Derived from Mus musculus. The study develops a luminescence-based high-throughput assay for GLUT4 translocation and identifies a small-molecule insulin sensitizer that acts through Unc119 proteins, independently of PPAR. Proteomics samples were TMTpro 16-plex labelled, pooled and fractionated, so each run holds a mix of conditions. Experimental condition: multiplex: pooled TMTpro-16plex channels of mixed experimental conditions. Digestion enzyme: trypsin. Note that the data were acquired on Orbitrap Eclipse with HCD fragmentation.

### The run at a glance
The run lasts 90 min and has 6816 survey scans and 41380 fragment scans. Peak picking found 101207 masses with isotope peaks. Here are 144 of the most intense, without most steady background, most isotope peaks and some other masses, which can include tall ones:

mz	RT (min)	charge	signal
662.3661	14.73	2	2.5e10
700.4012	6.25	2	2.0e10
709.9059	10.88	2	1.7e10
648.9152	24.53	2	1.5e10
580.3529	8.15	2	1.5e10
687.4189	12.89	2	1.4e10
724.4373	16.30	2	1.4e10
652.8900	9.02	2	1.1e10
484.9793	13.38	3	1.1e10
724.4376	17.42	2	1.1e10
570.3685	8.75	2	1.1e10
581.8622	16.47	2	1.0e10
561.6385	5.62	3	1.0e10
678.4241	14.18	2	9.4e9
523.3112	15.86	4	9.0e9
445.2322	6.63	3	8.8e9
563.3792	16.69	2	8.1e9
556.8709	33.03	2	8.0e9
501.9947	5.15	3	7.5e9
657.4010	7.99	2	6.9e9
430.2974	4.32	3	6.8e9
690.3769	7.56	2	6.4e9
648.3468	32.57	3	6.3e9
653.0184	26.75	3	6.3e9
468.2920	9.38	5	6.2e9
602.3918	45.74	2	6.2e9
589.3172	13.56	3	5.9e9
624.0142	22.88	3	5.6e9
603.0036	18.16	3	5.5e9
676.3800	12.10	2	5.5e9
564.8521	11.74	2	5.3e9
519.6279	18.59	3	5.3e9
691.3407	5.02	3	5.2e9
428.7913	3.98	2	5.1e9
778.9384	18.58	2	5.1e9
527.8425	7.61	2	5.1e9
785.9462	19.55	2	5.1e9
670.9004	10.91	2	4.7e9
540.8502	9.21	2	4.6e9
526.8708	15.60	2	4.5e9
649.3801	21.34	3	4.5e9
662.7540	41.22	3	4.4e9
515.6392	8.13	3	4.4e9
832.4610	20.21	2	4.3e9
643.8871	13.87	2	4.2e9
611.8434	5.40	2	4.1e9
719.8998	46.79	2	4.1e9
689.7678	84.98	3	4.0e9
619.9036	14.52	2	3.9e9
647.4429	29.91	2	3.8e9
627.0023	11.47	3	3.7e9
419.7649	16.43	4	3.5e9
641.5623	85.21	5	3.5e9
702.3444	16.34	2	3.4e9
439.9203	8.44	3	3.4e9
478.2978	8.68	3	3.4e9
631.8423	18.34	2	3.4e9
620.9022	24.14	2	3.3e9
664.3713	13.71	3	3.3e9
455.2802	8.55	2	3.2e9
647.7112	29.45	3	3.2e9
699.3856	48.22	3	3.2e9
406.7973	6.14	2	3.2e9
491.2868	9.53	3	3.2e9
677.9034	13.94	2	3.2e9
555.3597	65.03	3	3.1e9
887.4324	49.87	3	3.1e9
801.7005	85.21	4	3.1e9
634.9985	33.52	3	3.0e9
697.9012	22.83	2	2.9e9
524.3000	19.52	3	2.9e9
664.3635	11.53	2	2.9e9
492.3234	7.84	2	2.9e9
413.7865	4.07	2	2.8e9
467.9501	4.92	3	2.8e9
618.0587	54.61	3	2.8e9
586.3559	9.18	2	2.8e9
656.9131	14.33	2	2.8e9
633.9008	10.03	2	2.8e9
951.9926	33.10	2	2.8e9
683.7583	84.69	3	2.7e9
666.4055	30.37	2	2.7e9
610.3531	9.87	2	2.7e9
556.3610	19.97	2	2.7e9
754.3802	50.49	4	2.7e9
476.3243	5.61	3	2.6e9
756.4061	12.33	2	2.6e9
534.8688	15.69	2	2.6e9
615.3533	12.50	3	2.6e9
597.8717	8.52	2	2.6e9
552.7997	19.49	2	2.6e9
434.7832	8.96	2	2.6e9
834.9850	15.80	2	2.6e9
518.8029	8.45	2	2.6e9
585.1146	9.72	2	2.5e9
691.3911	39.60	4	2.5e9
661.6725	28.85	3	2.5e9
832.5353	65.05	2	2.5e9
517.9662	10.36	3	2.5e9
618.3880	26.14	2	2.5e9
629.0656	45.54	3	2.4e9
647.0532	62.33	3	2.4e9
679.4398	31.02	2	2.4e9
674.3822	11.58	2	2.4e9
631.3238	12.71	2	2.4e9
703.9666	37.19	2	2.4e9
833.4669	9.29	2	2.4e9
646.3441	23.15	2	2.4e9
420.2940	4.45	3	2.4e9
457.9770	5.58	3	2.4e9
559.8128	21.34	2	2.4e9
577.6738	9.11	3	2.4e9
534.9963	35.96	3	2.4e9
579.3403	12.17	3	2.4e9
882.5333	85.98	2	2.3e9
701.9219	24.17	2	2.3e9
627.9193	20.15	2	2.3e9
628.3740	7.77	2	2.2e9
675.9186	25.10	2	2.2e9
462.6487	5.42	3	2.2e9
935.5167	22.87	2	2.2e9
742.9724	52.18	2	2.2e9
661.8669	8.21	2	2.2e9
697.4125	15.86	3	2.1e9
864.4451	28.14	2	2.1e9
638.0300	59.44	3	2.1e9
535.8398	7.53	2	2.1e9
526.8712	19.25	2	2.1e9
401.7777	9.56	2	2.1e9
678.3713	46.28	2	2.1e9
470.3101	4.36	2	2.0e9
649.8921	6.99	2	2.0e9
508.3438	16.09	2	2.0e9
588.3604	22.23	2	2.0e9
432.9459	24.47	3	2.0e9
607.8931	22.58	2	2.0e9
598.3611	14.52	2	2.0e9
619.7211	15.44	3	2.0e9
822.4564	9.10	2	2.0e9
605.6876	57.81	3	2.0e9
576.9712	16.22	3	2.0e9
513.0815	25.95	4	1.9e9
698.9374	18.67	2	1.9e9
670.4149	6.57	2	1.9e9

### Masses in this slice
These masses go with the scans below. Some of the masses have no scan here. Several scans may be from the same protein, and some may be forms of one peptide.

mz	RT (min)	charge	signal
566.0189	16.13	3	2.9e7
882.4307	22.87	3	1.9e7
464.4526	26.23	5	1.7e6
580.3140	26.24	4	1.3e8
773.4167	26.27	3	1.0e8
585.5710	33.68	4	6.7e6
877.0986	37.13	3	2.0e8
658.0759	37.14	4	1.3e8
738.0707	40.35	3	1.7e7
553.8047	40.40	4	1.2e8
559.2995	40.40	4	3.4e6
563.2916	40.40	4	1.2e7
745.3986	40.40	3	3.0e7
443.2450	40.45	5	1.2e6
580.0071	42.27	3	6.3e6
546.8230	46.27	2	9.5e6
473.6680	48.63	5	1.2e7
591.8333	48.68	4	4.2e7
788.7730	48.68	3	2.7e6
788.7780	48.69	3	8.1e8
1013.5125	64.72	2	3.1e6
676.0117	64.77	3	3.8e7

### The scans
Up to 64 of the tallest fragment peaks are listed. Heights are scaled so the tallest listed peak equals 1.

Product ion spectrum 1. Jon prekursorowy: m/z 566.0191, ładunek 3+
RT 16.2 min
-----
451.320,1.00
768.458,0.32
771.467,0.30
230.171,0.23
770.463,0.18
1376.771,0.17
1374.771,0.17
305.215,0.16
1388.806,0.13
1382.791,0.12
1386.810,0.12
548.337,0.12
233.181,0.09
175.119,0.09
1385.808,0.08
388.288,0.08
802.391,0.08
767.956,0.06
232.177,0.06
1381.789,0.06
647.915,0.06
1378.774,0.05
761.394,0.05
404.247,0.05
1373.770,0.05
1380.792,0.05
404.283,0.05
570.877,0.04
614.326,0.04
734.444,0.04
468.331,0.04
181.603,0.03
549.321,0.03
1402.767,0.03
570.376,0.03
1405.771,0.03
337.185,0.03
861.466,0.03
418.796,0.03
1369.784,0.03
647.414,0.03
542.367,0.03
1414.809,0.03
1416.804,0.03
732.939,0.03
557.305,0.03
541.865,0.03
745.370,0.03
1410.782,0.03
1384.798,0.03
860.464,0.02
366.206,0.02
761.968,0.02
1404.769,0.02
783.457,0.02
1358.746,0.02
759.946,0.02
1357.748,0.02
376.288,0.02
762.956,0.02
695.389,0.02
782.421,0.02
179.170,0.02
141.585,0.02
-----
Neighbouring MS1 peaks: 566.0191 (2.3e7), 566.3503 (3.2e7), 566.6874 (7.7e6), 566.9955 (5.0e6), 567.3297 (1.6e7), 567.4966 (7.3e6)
Assigned peaks: 175.119 [y1], 305.215 [tag ion], 376.288 [a1], 404.283 [b1], 418.796 [b2^2], 468.331 [b3^2], 541.865 [b4^2], 542.367 [b4^2+i], 557.305 [y5], 570.376 [b5^2], 570.877 [b5^2+i], 614.326 [y6], 647.414 [b7^2], 761.394 [y7], 860.464 [y8]
Peptide call: [+304.2071]-VK[+304.2071]VFGPGVER (90%)
From: Filamin-B (Flnb, Q80X90)

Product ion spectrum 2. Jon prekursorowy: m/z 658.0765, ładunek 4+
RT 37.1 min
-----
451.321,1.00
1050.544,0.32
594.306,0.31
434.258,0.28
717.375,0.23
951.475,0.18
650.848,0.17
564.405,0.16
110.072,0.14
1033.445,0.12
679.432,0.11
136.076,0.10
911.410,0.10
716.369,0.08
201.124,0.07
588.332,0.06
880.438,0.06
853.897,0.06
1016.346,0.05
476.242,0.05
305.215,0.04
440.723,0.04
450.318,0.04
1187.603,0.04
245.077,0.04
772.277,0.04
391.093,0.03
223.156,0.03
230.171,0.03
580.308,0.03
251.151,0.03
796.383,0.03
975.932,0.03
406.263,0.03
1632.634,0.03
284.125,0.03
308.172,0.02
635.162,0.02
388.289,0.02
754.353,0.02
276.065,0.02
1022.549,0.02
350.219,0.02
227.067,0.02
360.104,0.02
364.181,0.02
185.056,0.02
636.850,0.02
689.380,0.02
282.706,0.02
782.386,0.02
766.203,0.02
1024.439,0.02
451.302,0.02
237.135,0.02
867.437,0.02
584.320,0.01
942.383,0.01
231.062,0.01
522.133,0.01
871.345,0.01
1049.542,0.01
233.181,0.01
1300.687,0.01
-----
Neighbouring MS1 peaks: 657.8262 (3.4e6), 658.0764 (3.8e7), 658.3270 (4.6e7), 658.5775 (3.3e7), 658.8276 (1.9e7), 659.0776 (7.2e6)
Assigned peaks: 110.072 [imm H], 136.076 [imm Y], 223.156 [HI-CO internal], 227.067 [DE-H2O internal], 231.062 [DD internal], 237.135 [VH internal], 245.077 [DE internal], 251.151 [HI internal], 276.065 [C[+57.0215]D internal], 282.706 [y2^2], 284.125 [PGE internal], 305.215 [tag ion], 308.172 [AVH internal], 350.219 [VHI internal], 360.104 [DDE internal], 391.093 [C[+57.0215]DD internal], 406.263 [a1], 434.258 [b1], 451.321 [y1], 522.133 [MC[+57.0215]DD internal], 564.405 [y2], 588.332 [b3], 594.306 [b8^2], 650.848 [b9^2], 679.432 [y3], 689.380 [a4], 716.369 [b10^2], 717.375 [b4], 796.383 [b11^2], 853.897 [b12^2], 880.438 [b5], 911.410 [b13^2], 951.475 [b6], 975.932 [b14^2], 1022.549 [a7], 1024.439 [b15-H2O^2], 1033.445 [b15^2], 1050.544 [b7], 1187.603 [b8], 1300.687 [b9]
Peptide call: [+304.2071]-EPGEYAVHIMC[+57.0215]DDEDIK[+304.2071] (99%)
From: Filamin-B (Flnb, Q80X90)

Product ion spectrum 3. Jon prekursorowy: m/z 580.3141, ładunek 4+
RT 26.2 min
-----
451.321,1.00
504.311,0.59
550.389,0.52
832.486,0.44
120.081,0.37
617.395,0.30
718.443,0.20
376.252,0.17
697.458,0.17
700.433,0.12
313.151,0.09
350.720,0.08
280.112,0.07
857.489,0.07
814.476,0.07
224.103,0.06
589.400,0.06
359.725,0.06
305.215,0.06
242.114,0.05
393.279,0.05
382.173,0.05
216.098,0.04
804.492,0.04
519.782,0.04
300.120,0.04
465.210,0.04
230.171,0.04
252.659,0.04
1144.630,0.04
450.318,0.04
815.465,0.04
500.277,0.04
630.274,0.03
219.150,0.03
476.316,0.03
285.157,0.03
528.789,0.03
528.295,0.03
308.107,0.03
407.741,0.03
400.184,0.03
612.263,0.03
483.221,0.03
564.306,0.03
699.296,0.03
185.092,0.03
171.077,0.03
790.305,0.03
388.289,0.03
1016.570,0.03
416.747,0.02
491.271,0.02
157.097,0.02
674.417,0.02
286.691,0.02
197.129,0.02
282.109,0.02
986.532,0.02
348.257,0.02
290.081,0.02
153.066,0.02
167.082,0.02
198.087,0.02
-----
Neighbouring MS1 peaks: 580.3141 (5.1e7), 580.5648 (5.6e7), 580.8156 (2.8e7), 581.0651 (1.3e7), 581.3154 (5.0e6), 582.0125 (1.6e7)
Assigned peaks: 120.081 [imm F], 157.097 [PS-CO internal], 167.082 [PS-H2O internal], 185.092 [PS internal], 198.087 [TN-H2O internal], 216.098 [TN internal], 224.103 [PSG-H2O internal], 242.114 [PSG internal], 280.112 [C[+57.0215]F-CO internal], 290.081 [EC[+57.0215] internal], 305.215 [tag ion], 308.107 [C[+57.0215]F internal], 313.151 [TNP internal], 348.257 [a1], 376.252 [b1], 400.184 [TNPS internal], 451.321 [y1], 476.316 [a2], 504.311 [b2], 550.389 [y2], 589.400 [a3], 617.395 [b3], 697.458 [y3], 700.433 [b4-H2O], 718.443 [b4], 804.492 [a5], 814.476 [b5-H2O], 815.465 [b5-NH3], 832.486 [b5], 857.489 [y4], 986.532 [y5], 1016.570 [b7], 1144.630 [b9]
Peptide call: [+304.2071]-AQITNPSGASTEC[+57.0215]FVK[+304.2071] (99%)
From: Filamin-B (Flnb, Q80X90)

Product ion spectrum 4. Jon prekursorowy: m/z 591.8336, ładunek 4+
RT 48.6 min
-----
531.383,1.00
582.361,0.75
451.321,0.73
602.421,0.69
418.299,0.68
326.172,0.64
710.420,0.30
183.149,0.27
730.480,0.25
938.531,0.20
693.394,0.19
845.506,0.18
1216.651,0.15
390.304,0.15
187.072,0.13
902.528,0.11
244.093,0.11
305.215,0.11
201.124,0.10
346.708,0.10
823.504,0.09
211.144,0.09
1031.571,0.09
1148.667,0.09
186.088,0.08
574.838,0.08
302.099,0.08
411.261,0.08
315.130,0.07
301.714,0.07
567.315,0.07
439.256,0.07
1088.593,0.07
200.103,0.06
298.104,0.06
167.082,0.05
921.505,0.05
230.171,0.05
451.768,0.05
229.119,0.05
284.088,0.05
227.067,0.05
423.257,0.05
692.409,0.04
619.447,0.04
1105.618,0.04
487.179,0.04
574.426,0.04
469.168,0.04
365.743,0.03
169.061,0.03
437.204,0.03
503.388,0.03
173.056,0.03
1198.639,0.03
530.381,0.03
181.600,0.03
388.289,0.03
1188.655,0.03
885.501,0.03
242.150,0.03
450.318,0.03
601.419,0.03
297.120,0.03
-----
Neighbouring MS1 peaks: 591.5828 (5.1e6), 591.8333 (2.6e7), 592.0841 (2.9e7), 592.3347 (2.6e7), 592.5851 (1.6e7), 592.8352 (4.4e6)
Assigned peaks: 169.061 [GE-H2O internal], 173.056 [DG internal], 183.149 [PI-CO internal], 186.088 [GQ internal], 187.072 [GE internal], 200.103 [AQ internal], 201.124 [ID-CO internal], 211.144 [PI internal], 229.119 [ID internal], 242.150 [IQ internal], 244.093 [QD internal], 284.088 [DGE-H2O internal], 302.099 [DGE internal], 305.215 [tag ion], 315.130 [AQD internal], 326.172 [PID internal], 390.304 [a1], 418.299 [b1], 439.256 [PIDI internal], 451.321 [y1], 503.388 [a2], 531.383 [b2], 567.315 [PIDIQ internal], 574.426 [a3], 574.838 [y7^2], 582.361 [y2], 602.421 [b3], 692.409 [y3-H2O], 693.394 [y3-NH3], 710.420 [y3], 730.480 [b4], 823.504 [y4], 845.506 [b5], 885.501 [b6-NH3], 902.528 [b6], 921.505 [y5-NH3], 938.531 [y5], 1031.571 [b7], 1088.593 [b8], 1148.667 [y7], 1188.655 [a9], 1198.639 [b9-H2O], 1216.651 [b9]
Peptide call: [+304.2071]-ILAQDGEGQPIDIQMK[+304.2071] (99%)
From: Filamin-B (Flnb, Q80X90)

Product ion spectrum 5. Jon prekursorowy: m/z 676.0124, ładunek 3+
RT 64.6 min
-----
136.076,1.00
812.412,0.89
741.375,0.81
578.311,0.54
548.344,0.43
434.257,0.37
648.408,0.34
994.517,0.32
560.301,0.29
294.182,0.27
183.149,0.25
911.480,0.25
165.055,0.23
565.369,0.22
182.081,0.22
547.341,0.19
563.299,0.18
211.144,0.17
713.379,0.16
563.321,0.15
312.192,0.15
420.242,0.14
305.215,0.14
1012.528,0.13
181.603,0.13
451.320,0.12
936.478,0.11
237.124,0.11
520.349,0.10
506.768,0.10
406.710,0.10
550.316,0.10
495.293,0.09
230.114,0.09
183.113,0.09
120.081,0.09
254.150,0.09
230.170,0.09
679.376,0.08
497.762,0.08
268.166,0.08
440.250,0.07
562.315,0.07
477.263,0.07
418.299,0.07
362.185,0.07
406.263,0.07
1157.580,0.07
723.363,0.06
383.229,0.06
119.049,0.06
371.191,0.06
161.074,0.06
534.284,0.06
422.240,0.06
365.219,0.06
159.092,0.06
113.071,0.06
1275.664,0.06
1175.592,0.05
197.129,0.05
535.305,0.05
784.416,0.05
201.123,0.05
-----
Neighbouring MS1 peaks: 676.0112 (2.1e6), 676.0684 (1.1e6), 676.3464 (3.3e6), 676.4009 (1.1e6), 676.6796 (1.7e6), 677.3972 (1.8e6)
Assigned peaks: 136.076 [imm Y], 182.081 [y1], 183.113 [VT-H2O internal], 183.149 [PL-CO internal], 197.129 [VP internal], 201.123 [VT internal], 211.144 [PL internal], 230.114 [TAG internal], 294.182 [PLT-H2O internal], 305.215 [tag ion], 312.192 [PLT internal], 383.229 [PLTA internal], 420.242 [b1], 440.250 [PLTAG internal], 477.263 [b2], 550.316 [a3], 560.301 [b3-H2O], 578.311 [b3], 713.379 [a4], 723.363 [b4-H2O], 741.375 [b4], 784.416 [a5], 812.412 [b5], 911.480 [b6], 994.517 [b7-H2O], 1012.528 [b7], 1157.580 [b8-H2O], 1175.592 [b8]
Peptide call: [+304.2071]-DGTYAVTYVPLTAGMY (99%)
From: Filamin-B (Flnb, Q80X90)

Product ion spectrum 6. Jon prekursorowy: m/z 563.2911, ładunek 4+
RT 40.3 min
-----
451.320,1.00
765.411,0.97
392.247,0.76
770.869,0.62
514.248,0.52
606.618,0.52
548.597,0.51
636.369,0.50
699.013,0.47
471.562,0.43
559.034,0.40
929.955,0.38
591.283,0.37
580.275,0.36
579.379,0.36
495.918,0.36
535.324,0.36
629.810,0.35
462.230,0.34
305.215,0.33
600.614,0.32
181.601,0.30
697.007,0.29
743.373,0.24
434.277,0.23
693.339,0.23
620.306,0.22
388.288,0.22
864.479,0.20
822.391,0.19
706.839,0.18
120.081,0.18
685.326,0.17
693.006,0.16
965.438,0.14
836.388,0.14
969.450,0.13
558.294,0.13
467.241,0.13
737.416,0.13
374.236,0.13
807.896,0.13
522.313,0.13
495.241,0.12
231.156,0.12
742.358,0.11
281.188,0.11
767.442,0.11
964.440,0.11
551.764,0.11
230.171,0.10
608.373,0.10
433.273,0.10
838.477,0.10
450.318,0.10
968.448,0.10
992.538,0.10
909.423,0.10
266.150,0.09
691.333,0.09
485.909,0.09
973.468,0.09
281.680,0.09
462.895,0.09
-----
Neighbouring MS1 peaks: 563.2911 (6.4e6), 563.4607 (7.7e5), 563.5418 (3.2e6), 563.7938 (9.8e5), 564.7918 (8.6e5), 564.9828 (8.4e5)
Assigned peaks: 120.081 [imm F], 281.680 [y2-NH3^2], 305.215 [tag ion], 392.247 [b1], 451.320 [y1], 551.764 [y7^2], 559.034 [precursor-NH3^4], 579.379 [y2], 580.275 [y8^2], 608.373 [a3], 629.810 [y9^2], 636.369 [b3], 685.326 [y10-NH3^2], 737.416 [a4], 743.373 [y11^2], 765.411 [b4], 767.442 [y4], 807.896 [y12^2], 838.477 [y5], 864.479 [b5], 929.955 [y14^2], 992.538 [b6]
Peptide call: [+304.2071]-SPFEVQVGPEAGMQK[+304.2071] plus a calcium ion in place of two protons (+37.947 Da), site not determined (90%)
From: Filamin-B (Flnb, Q80X90)

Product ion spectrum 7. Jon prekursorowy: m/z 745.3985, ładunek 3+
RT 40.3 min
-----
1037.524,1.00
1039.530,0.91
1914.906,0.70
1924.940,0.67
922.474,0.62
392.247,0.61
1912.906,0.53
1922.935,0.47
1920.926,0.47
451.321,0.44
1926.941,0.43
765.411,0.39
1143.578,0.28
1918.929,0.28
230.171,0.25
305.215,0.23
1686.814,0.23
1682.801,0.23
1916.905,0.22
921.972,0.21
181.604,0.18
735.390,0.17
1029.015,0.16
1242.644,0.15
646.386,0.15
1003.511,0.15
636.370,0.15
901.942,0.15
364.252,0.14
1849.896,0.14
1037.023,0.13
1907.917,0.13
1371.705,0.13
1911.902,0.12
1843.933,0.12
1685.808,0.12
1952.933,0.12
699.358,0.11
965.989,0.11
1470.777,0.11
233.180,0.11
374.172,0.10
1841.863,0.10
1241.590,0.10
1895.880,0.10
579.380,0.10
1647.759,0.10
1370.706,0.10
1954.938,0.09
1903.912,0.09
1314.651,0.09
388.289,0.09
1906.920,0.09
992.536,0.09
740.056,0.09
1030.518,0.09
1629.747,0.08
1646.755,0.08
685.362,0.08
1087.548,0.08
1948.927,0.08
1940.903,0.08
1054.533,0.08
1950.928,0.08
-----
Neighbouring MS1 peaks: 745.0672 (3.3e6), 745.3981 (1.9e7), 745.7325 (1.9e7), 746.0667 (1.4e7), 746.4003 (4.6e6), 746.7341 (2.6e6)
Relative to scan 6, the neutral mass is about 15.96 Da lighter. Recurring here: scan 6's b1, b3, b4, b6, y1 and y2. Shifted by that mass, divided by the ion's charge: that scan's y11^2 to 735.390, y14^2 to 921.972.
Assigned peaks: 305.215 [tag ion], 364.252 [a1], 374.172 [PFE internal], 392.247 [b1], 451.321 [y1], 579.380 [y2], 636.370 [b3], 735.390 [y11^2], 765.411 [b4], 921.972 [y14^2], 992.536 [b6], 1143.578 [y8], 1242.644 [y9], 1370.706 [y10], 1371.705 [y10+i]
Peptide call: [+304.2071]-SPFEVQVGPEAGMQK[+304.2071] with a sodium ion in place of a proton (+21.982 Da) (unlocalised) (90%)
From: Filamin-B (Flnb, Q80X90)

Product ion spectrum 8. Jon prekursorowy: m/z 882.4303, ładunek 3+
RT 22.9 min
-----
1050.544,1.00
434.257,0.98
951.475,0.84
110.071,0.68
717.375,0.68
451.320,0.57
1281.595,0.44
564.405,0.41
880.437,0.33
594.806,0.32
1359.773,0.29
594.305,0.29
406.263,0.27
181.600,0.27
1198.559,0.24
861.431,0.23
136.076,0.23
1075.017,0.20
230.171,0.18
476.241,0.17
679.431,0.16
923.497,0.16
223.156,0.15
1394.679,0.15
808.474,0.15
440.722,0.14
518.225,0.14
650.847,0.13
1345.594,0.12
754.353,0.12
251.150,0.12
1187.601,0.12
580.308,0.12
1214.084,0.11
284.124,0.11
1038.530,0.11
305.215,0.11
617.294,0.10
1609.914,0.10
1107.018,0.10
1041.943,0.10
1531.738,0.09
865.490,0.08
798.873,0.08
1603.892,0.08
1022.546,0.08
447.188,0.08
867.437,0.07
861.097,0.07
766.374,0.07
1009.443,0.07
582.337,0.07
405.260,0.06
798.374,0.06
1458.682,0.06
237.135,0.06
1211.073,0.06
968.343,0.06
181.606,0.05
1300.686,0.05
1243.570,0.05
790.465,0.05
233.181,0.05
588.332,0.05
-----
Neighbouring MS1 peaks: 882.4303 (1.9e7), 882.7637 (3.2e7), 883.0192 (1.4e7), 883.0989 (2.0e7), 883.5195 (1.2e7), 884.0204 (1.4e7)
Against scan 2, the neutral mass is about 15.99 Da heavier. Recurring here: that scan's b7, b8, b8^2, b9, b9^2, y1, y2 and y3.
Assigned peaks: 110.071 [imm H], 136.076 [imm Y], 223.156 [HI-CO internal], 237.135 [VH internal], 251.150 [HI internal], 284.124 [PGE internal], 305.215 [tag ion], 406.263 [a1], 434.257 [b1], 447.188 [PGEY internal], 451.320 [y1], 518.225 [PGEYA internal], 564.405 [y2], 588.332 [b3], 594.305 [b8^2], 594.806 [b8^2+i], 617.294 [PGEYAV internal], 650.847 [b9^2], 679.431 [y3], 717.375 [b4], 766.374 [y10-CH4SO^2], 790.465 [y4-H2O], 798.374 [y10^2], 798.873 [y10^2+i], 808.474 [y4], 861.097 [precursor-CH4SO^3], 880.437 [b5], 923.497 [y5], 951.475 [b6], 1022.546 [a7], 1038.530 [y6], 1050.544 [b7], 1187.601 [b8], 1198.559 [y7], 1281.595 [y8-CH4SO], 1300.686 [b9], 1345.594 [y8], 1394.679 [y9-CH4SO], 1458.682 [y9], 1531.738 [y10-CH4SO]
Peptide call: [+304.2071]-EPGEYAVHIM[+15.9949]C[+57.0215]DDEDIK[+304.2071] (99%)
From: Filamin-B (Flnb, Q80X90)

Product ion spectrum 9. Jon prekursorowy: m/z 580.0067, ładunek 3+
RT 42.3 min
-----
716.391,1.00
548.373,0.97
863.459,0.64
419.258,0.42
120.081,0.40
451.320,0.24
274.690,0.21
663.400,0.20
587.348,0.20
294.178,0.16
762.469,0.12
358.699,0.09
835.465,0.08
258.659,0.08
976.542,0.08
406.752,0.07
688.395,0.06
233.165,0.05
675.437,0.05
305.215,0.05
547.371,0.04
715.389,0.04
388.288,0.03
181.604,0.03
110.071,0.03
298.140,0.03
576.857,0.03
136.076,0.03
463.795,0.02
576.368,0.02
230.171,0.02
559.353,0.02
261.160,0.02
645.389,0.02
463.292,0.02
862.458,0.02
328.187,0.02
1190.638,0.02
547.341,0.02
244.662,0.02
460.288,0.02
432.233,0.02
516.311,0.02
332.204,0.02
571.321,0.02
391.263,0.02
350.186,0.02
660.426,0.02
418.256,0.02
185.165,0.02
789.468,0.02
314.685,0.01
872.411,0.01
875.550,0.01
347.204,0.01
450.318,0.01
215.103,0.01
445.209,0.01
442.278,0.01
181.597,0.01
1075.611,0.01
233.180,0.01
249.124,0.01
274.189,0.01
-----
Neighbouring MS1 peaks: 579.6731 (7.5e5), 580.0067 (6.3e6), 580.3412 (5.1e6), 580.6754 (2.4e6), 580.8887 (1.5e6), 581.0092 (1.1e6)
Assigned peaks: 120.081 [imm F], 215.103 [VD internal], 233.165 [FI-CO internal], 261.160 [FI internal], 274.690 [y2^2], 298.140 [PAE internal], 305.215 [tag ion], 328.187 [IVD internal], 332.204 [y3^2], 391.263 [a1], 419.258 [b1], 445.209 [PAEF internal], 451.320 [y1], 516.311 [b2], 548.373 [y2], 559.353 [a3], 587.348 [b3], 645.389 [y3-H2O], 663.400 [y3], 688.395 [a4], 716.391 [b4], 762.469 [y4], 835.465 [a5], 863.459 [b5], 875.550 [y5], 976.542 [b6], 1075.611 [b7], 1190.638 [b8]
Peptide call: [+304.2071]-NPAEFIVDPK[+304.2071] (99%)
From: Filamin-B (Flnb, Q80X90)

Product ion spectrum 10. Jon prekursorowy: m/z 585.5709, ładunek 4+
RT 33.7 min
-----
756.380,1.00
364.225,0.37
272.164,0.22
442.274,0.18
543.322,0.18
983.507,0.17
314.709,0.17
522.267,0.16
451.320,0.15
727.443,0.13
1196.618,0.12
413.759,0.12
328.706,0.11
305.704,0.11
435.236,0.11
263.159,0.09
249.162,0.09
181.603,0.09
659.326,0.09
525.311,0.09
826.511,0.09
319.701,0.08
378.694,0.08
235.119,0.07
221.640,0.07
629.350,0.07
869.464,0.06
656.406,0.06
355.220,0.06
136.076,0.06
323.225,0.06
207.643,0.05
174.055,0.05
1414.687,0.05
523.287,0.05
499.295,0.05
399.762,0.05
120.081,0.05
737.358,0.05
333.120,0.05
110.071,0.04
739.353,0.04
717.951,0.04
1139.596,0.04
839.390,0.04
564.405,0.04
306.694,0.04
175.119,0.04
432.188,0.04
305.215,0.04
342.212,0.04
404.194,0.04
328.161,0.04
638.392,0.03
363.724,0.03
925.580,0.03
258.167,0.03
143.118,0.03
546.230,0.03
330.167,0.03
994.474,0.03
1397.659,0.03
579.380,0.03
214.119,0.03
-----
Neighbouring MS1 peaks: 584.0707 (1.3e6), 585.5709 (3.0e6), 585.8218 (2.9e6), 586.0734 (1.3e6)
Assigned peaks: 110.071 [imm H], 136.076 [imm Y], 175.119 [y1], 214.119 [VN internal], 221.640 [b1^2], 235.119 [PH internal], 263.159 [b2-H2O^2], 272.164 [b2^2], 305.215 [tag ion], 319.701 [b3-H2O^2], 328.161 [GGVN internal], 328.706 [b3^2], 330.167 [y5^2], 333.120 [W[+31.9898]GG internal], 355.220 [b4-H2O^2], 364.225 [b4^2], 378.694 [y6^2], 413.759 [b5^2], 432.188 [VW[+31.9898]GG internal], 435.236 [y3], 442.274 [b1], 522.267 [y4], 525.311 [b2-H2O], 543.322 [b2], 629.350 [b9^2], 638.392 [b3-H2O], 656.406 [b3], 659.326 [y5], 727.443 [b4], 739.353 [y6-NH3], 756.380 [y6], 826.511 [b5], 869.464 [y7], 925.580 [b6], 983.507 [y8], 1139.596 [y10], 1196.618 [y11], 1397.659 [y12-NH3], 1414.687 [y12]
Peptide call: [+304.2071]-HTIAVVW[+31.9898]GGVNIPHSPYR (90%)
From: Filamin-B (Flnb, Q80X90)

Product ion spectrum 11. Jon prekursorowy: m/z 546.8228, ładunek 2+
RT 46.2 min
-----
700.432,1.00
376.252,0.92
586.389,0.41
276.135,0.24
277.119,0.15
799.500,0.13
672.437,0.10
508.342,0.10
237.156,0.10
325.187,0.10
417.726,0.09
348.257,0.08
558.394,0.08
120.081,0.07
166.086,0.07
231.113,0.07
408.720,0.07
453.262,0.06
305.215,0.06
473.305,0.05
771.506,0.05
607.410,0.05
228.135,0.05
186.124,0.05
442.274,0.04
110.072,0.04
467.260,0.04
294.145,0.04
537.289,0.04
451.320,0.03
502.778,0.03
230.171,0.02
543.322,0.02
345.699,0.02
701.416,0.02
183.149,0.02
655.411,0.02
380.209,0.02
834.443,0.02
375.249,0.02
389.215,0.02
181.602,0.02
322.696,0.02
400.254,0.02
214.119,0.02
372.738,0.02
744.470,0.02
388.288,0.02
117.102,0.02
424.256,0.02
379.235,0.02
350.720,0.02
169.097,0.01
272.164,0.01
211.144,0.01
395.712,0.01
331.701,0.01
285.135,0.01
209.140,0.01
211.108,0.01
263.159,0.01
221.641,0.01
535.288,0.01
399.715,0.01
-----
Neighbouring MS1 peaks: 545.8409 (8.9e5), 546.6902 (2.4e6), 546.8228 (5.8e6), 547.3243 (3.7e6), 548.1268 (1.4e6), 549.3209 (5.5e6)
Assigned peaks: 120.081 [imm F], 166.086 [y1], 183.149 [PL-CO internal], 186.124 [NV-CO internal], 211.144 [PL internal], 214.119 [NV internal], 228.135 [LN internal], 276.135 [y2-H2O], 277.119 [y2-NH3], 294.145 [y2], 305.215 [tag ion], 325.187 [PLN internal], 348.257 [a1], 376.252 [b1], 424.256 [PLNV internal], 473.305 [b2], 558.394 [a3], 586.389 [b3], 672.437 [a4], 700.432 [b4], 771.506 [a5], 799.500 [b5]
Peptide call: [+304.2071]-APLNVQF (99%)
From: Filamin-B (Flnb, Q80X90)

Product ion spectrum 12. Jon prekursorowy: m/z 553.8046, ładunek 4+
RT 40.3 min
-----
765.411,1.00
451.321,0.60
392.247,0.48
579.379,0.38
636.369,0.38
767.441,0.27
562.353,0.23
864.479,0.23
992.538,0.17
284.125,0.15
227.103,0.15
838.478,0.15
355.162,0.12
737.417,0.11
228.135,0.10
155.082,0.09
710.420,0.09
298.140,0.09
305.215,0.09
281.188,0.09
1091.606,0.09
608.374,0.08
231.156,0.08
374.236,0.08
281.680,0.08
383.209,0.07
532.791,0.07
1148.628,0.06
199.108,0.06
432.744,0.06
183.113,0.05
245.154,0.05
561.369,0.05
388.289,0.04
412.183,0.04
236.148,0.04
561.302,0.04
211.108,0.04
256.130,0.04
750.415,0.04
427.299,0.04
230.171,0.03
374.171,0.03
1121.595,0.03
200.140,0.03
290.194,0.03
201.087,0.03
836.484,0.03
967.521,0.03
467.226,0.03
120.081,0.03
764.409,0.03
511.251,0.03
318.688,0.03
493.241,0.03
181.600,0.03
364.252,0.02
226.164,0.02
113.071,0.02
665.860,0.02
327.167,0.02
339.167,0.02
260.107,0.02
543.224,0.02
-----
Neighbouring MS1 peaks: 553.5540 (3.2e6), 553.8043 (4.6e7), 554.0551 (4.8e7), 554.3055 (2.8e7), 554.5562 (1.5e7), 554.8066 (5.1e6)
Compared with scan 7, the neutral mass is about 21.98 Da lighter. The peaks in common include that scan's b1, b3, b4, b6, y1 and y2. Shifted by that mass: that scan's y8 to 1121.595.
Assigned peaks: 120.081 [imm F], 155.082 [GP internal], 199.108 [PE-CO internal], 200.140 [VQ-CO internal], 201.087 [EA internal], 226.164 [y1^2], 227.103 [PE internal], 228.135 [VQ internal], 260.107 [MQ internal], 281.680 [y2-NH3^2], 284.125 [GPE internal], 290.194 [y2^2], 298.140 [PEA internal], 305.215 [tag ion], 355.162 [GPEA internal], 364.252 [a1], 374.171 [PFE internal], 392.247 [b1], 451.321 [y1], 532.791 [y7^2], 561.302 [y8^2], 561.369 [y2-H2O], 562.353 [y2-NH3], 579.379 [y2], 608.374 [a3], 636.369 [b3], 665.860 [y10-H2O^2], 710.420 [y3], 737.417 [a4], 750.415 [y4-NH3], 765.411 [b4], 767.441 [y4], 836.484 [a5], 838.478 [y5], 864.479 [b5], 967.521 [y6], 992.538 [b6], 1091.606 [b7], 1121.595 [y8], 1148.628 [b8]
Peptide call: [+304.2071]-SPFEVQVGPEAGMQK[+304.2071] (99%)
From: Filamin-B (Flnb, Q80X90)

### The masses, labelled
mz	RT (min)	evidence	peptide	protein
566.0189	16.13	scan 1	[+304.2071]-VK[+304.2071]VFGPGVER	Flnb
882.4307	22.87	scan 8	[+304.2071]-EPGEYAVHIM[+15.9949]C[+57.0215]DDEDIK[+304.2071]	Flnb
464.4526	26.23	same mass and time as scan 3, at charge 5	[+304.2071]-AQITNPSGASTEC[+57.0215]FVK[+304.2071]	Flnb
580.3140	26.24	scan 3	[+304.2071]-AQITNPSGASTEC[+57.0215]FVK[+304.2071]	Flnb
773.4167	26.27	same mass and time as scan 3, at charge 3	[+304.2071]-AQITNPSGASTEC[+57.0215]FVK[+304.2071]	Flnb
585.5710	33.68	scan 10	[+304.2071]-HTIAVVW[+31.9898]GGVNIPHSPYR	Flnb
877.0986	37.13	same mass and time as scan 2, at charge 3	[+304.2071]-EPGEYAVHIMC[+57.0215]DDEDIK[+304.2071]	Flnb
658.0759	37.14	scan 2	[+304.2071]-EPGEYAVHIMC[+57.0215]DDEDIK[+304.2071]	Flnb
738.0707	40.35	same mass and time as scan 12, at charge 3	[+304.2071]-SPFEVQVGPEAGMQK[+304.2071]	Flnb
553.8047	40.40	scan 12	[+304.2071]-SPFEVQVGPEAGMQK[+304.2071]	Flnb
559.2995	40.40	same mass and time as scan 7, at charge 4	[+304.2071]-SPFEVQVGPEAGMQK[+304.2071] with a sodium ion in place of a proton (+21.982 Da) (unlocalised)	Flnb
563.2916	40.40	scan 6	[+304.2071]-SPFEVQVGPEAGMQK[+304.2071] and a calcium ion in place of two protons (+37.947 Da), position not fixed by the fragments	Flnb
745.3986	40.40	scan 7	[+304.2071]-SPFEVQVGPEAGMQK[+304.2071] and a sodium ion in place of a proton (+21.982 Da), position not fixed by the fragments	Flnb
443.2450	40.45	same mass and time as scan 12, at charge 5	[+304.2071]-SPFEVQVGPEAGMQK[+304.2071]	Flnb
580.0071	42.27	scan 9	[+304.2071]-NPAEFIVDPK[+304.2071]	Flnb
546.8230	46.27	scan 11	[+304.2071]-APLNVQF	Flnb
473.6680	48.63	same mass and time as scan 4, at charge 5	[+304.2071]-ILAQDGEGQPIDIQMK[+304.2071]	Flnb
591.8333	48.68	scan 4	[+304.2071]-ILAQDGEGQPIDIQMK[+304.2071]	Flnb
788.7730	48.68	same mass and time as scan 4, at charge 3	[+304.2071]-ILAQDGEGQPIDIQMK[+304.2071]	Flnb
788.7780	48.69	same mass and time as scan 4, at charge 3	[+304.2071]-ILAQDGEGQPIDIQMK[+304.2071]	Flnb
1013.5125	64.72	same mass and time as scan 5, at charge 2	[+304.2071]-DGTYAVTYVPLTAGMY	Flnb
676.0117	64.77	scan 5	[+304.2071]-DGTYAVTYVPLTAGMY	Flnb

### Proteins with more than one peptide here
- Scans 1, 2, 3, 4, 5, 6, 7, 8, 9, 10, 11 and 12: 9 peptides of Filamin-B (Flnb, Q80X90). These scans cover residues 537-551, 612-628, 664-673, 682-697, 716-733, 745-754, 878-884, 1187-1202 and 1268-1283 of its 2602 residues.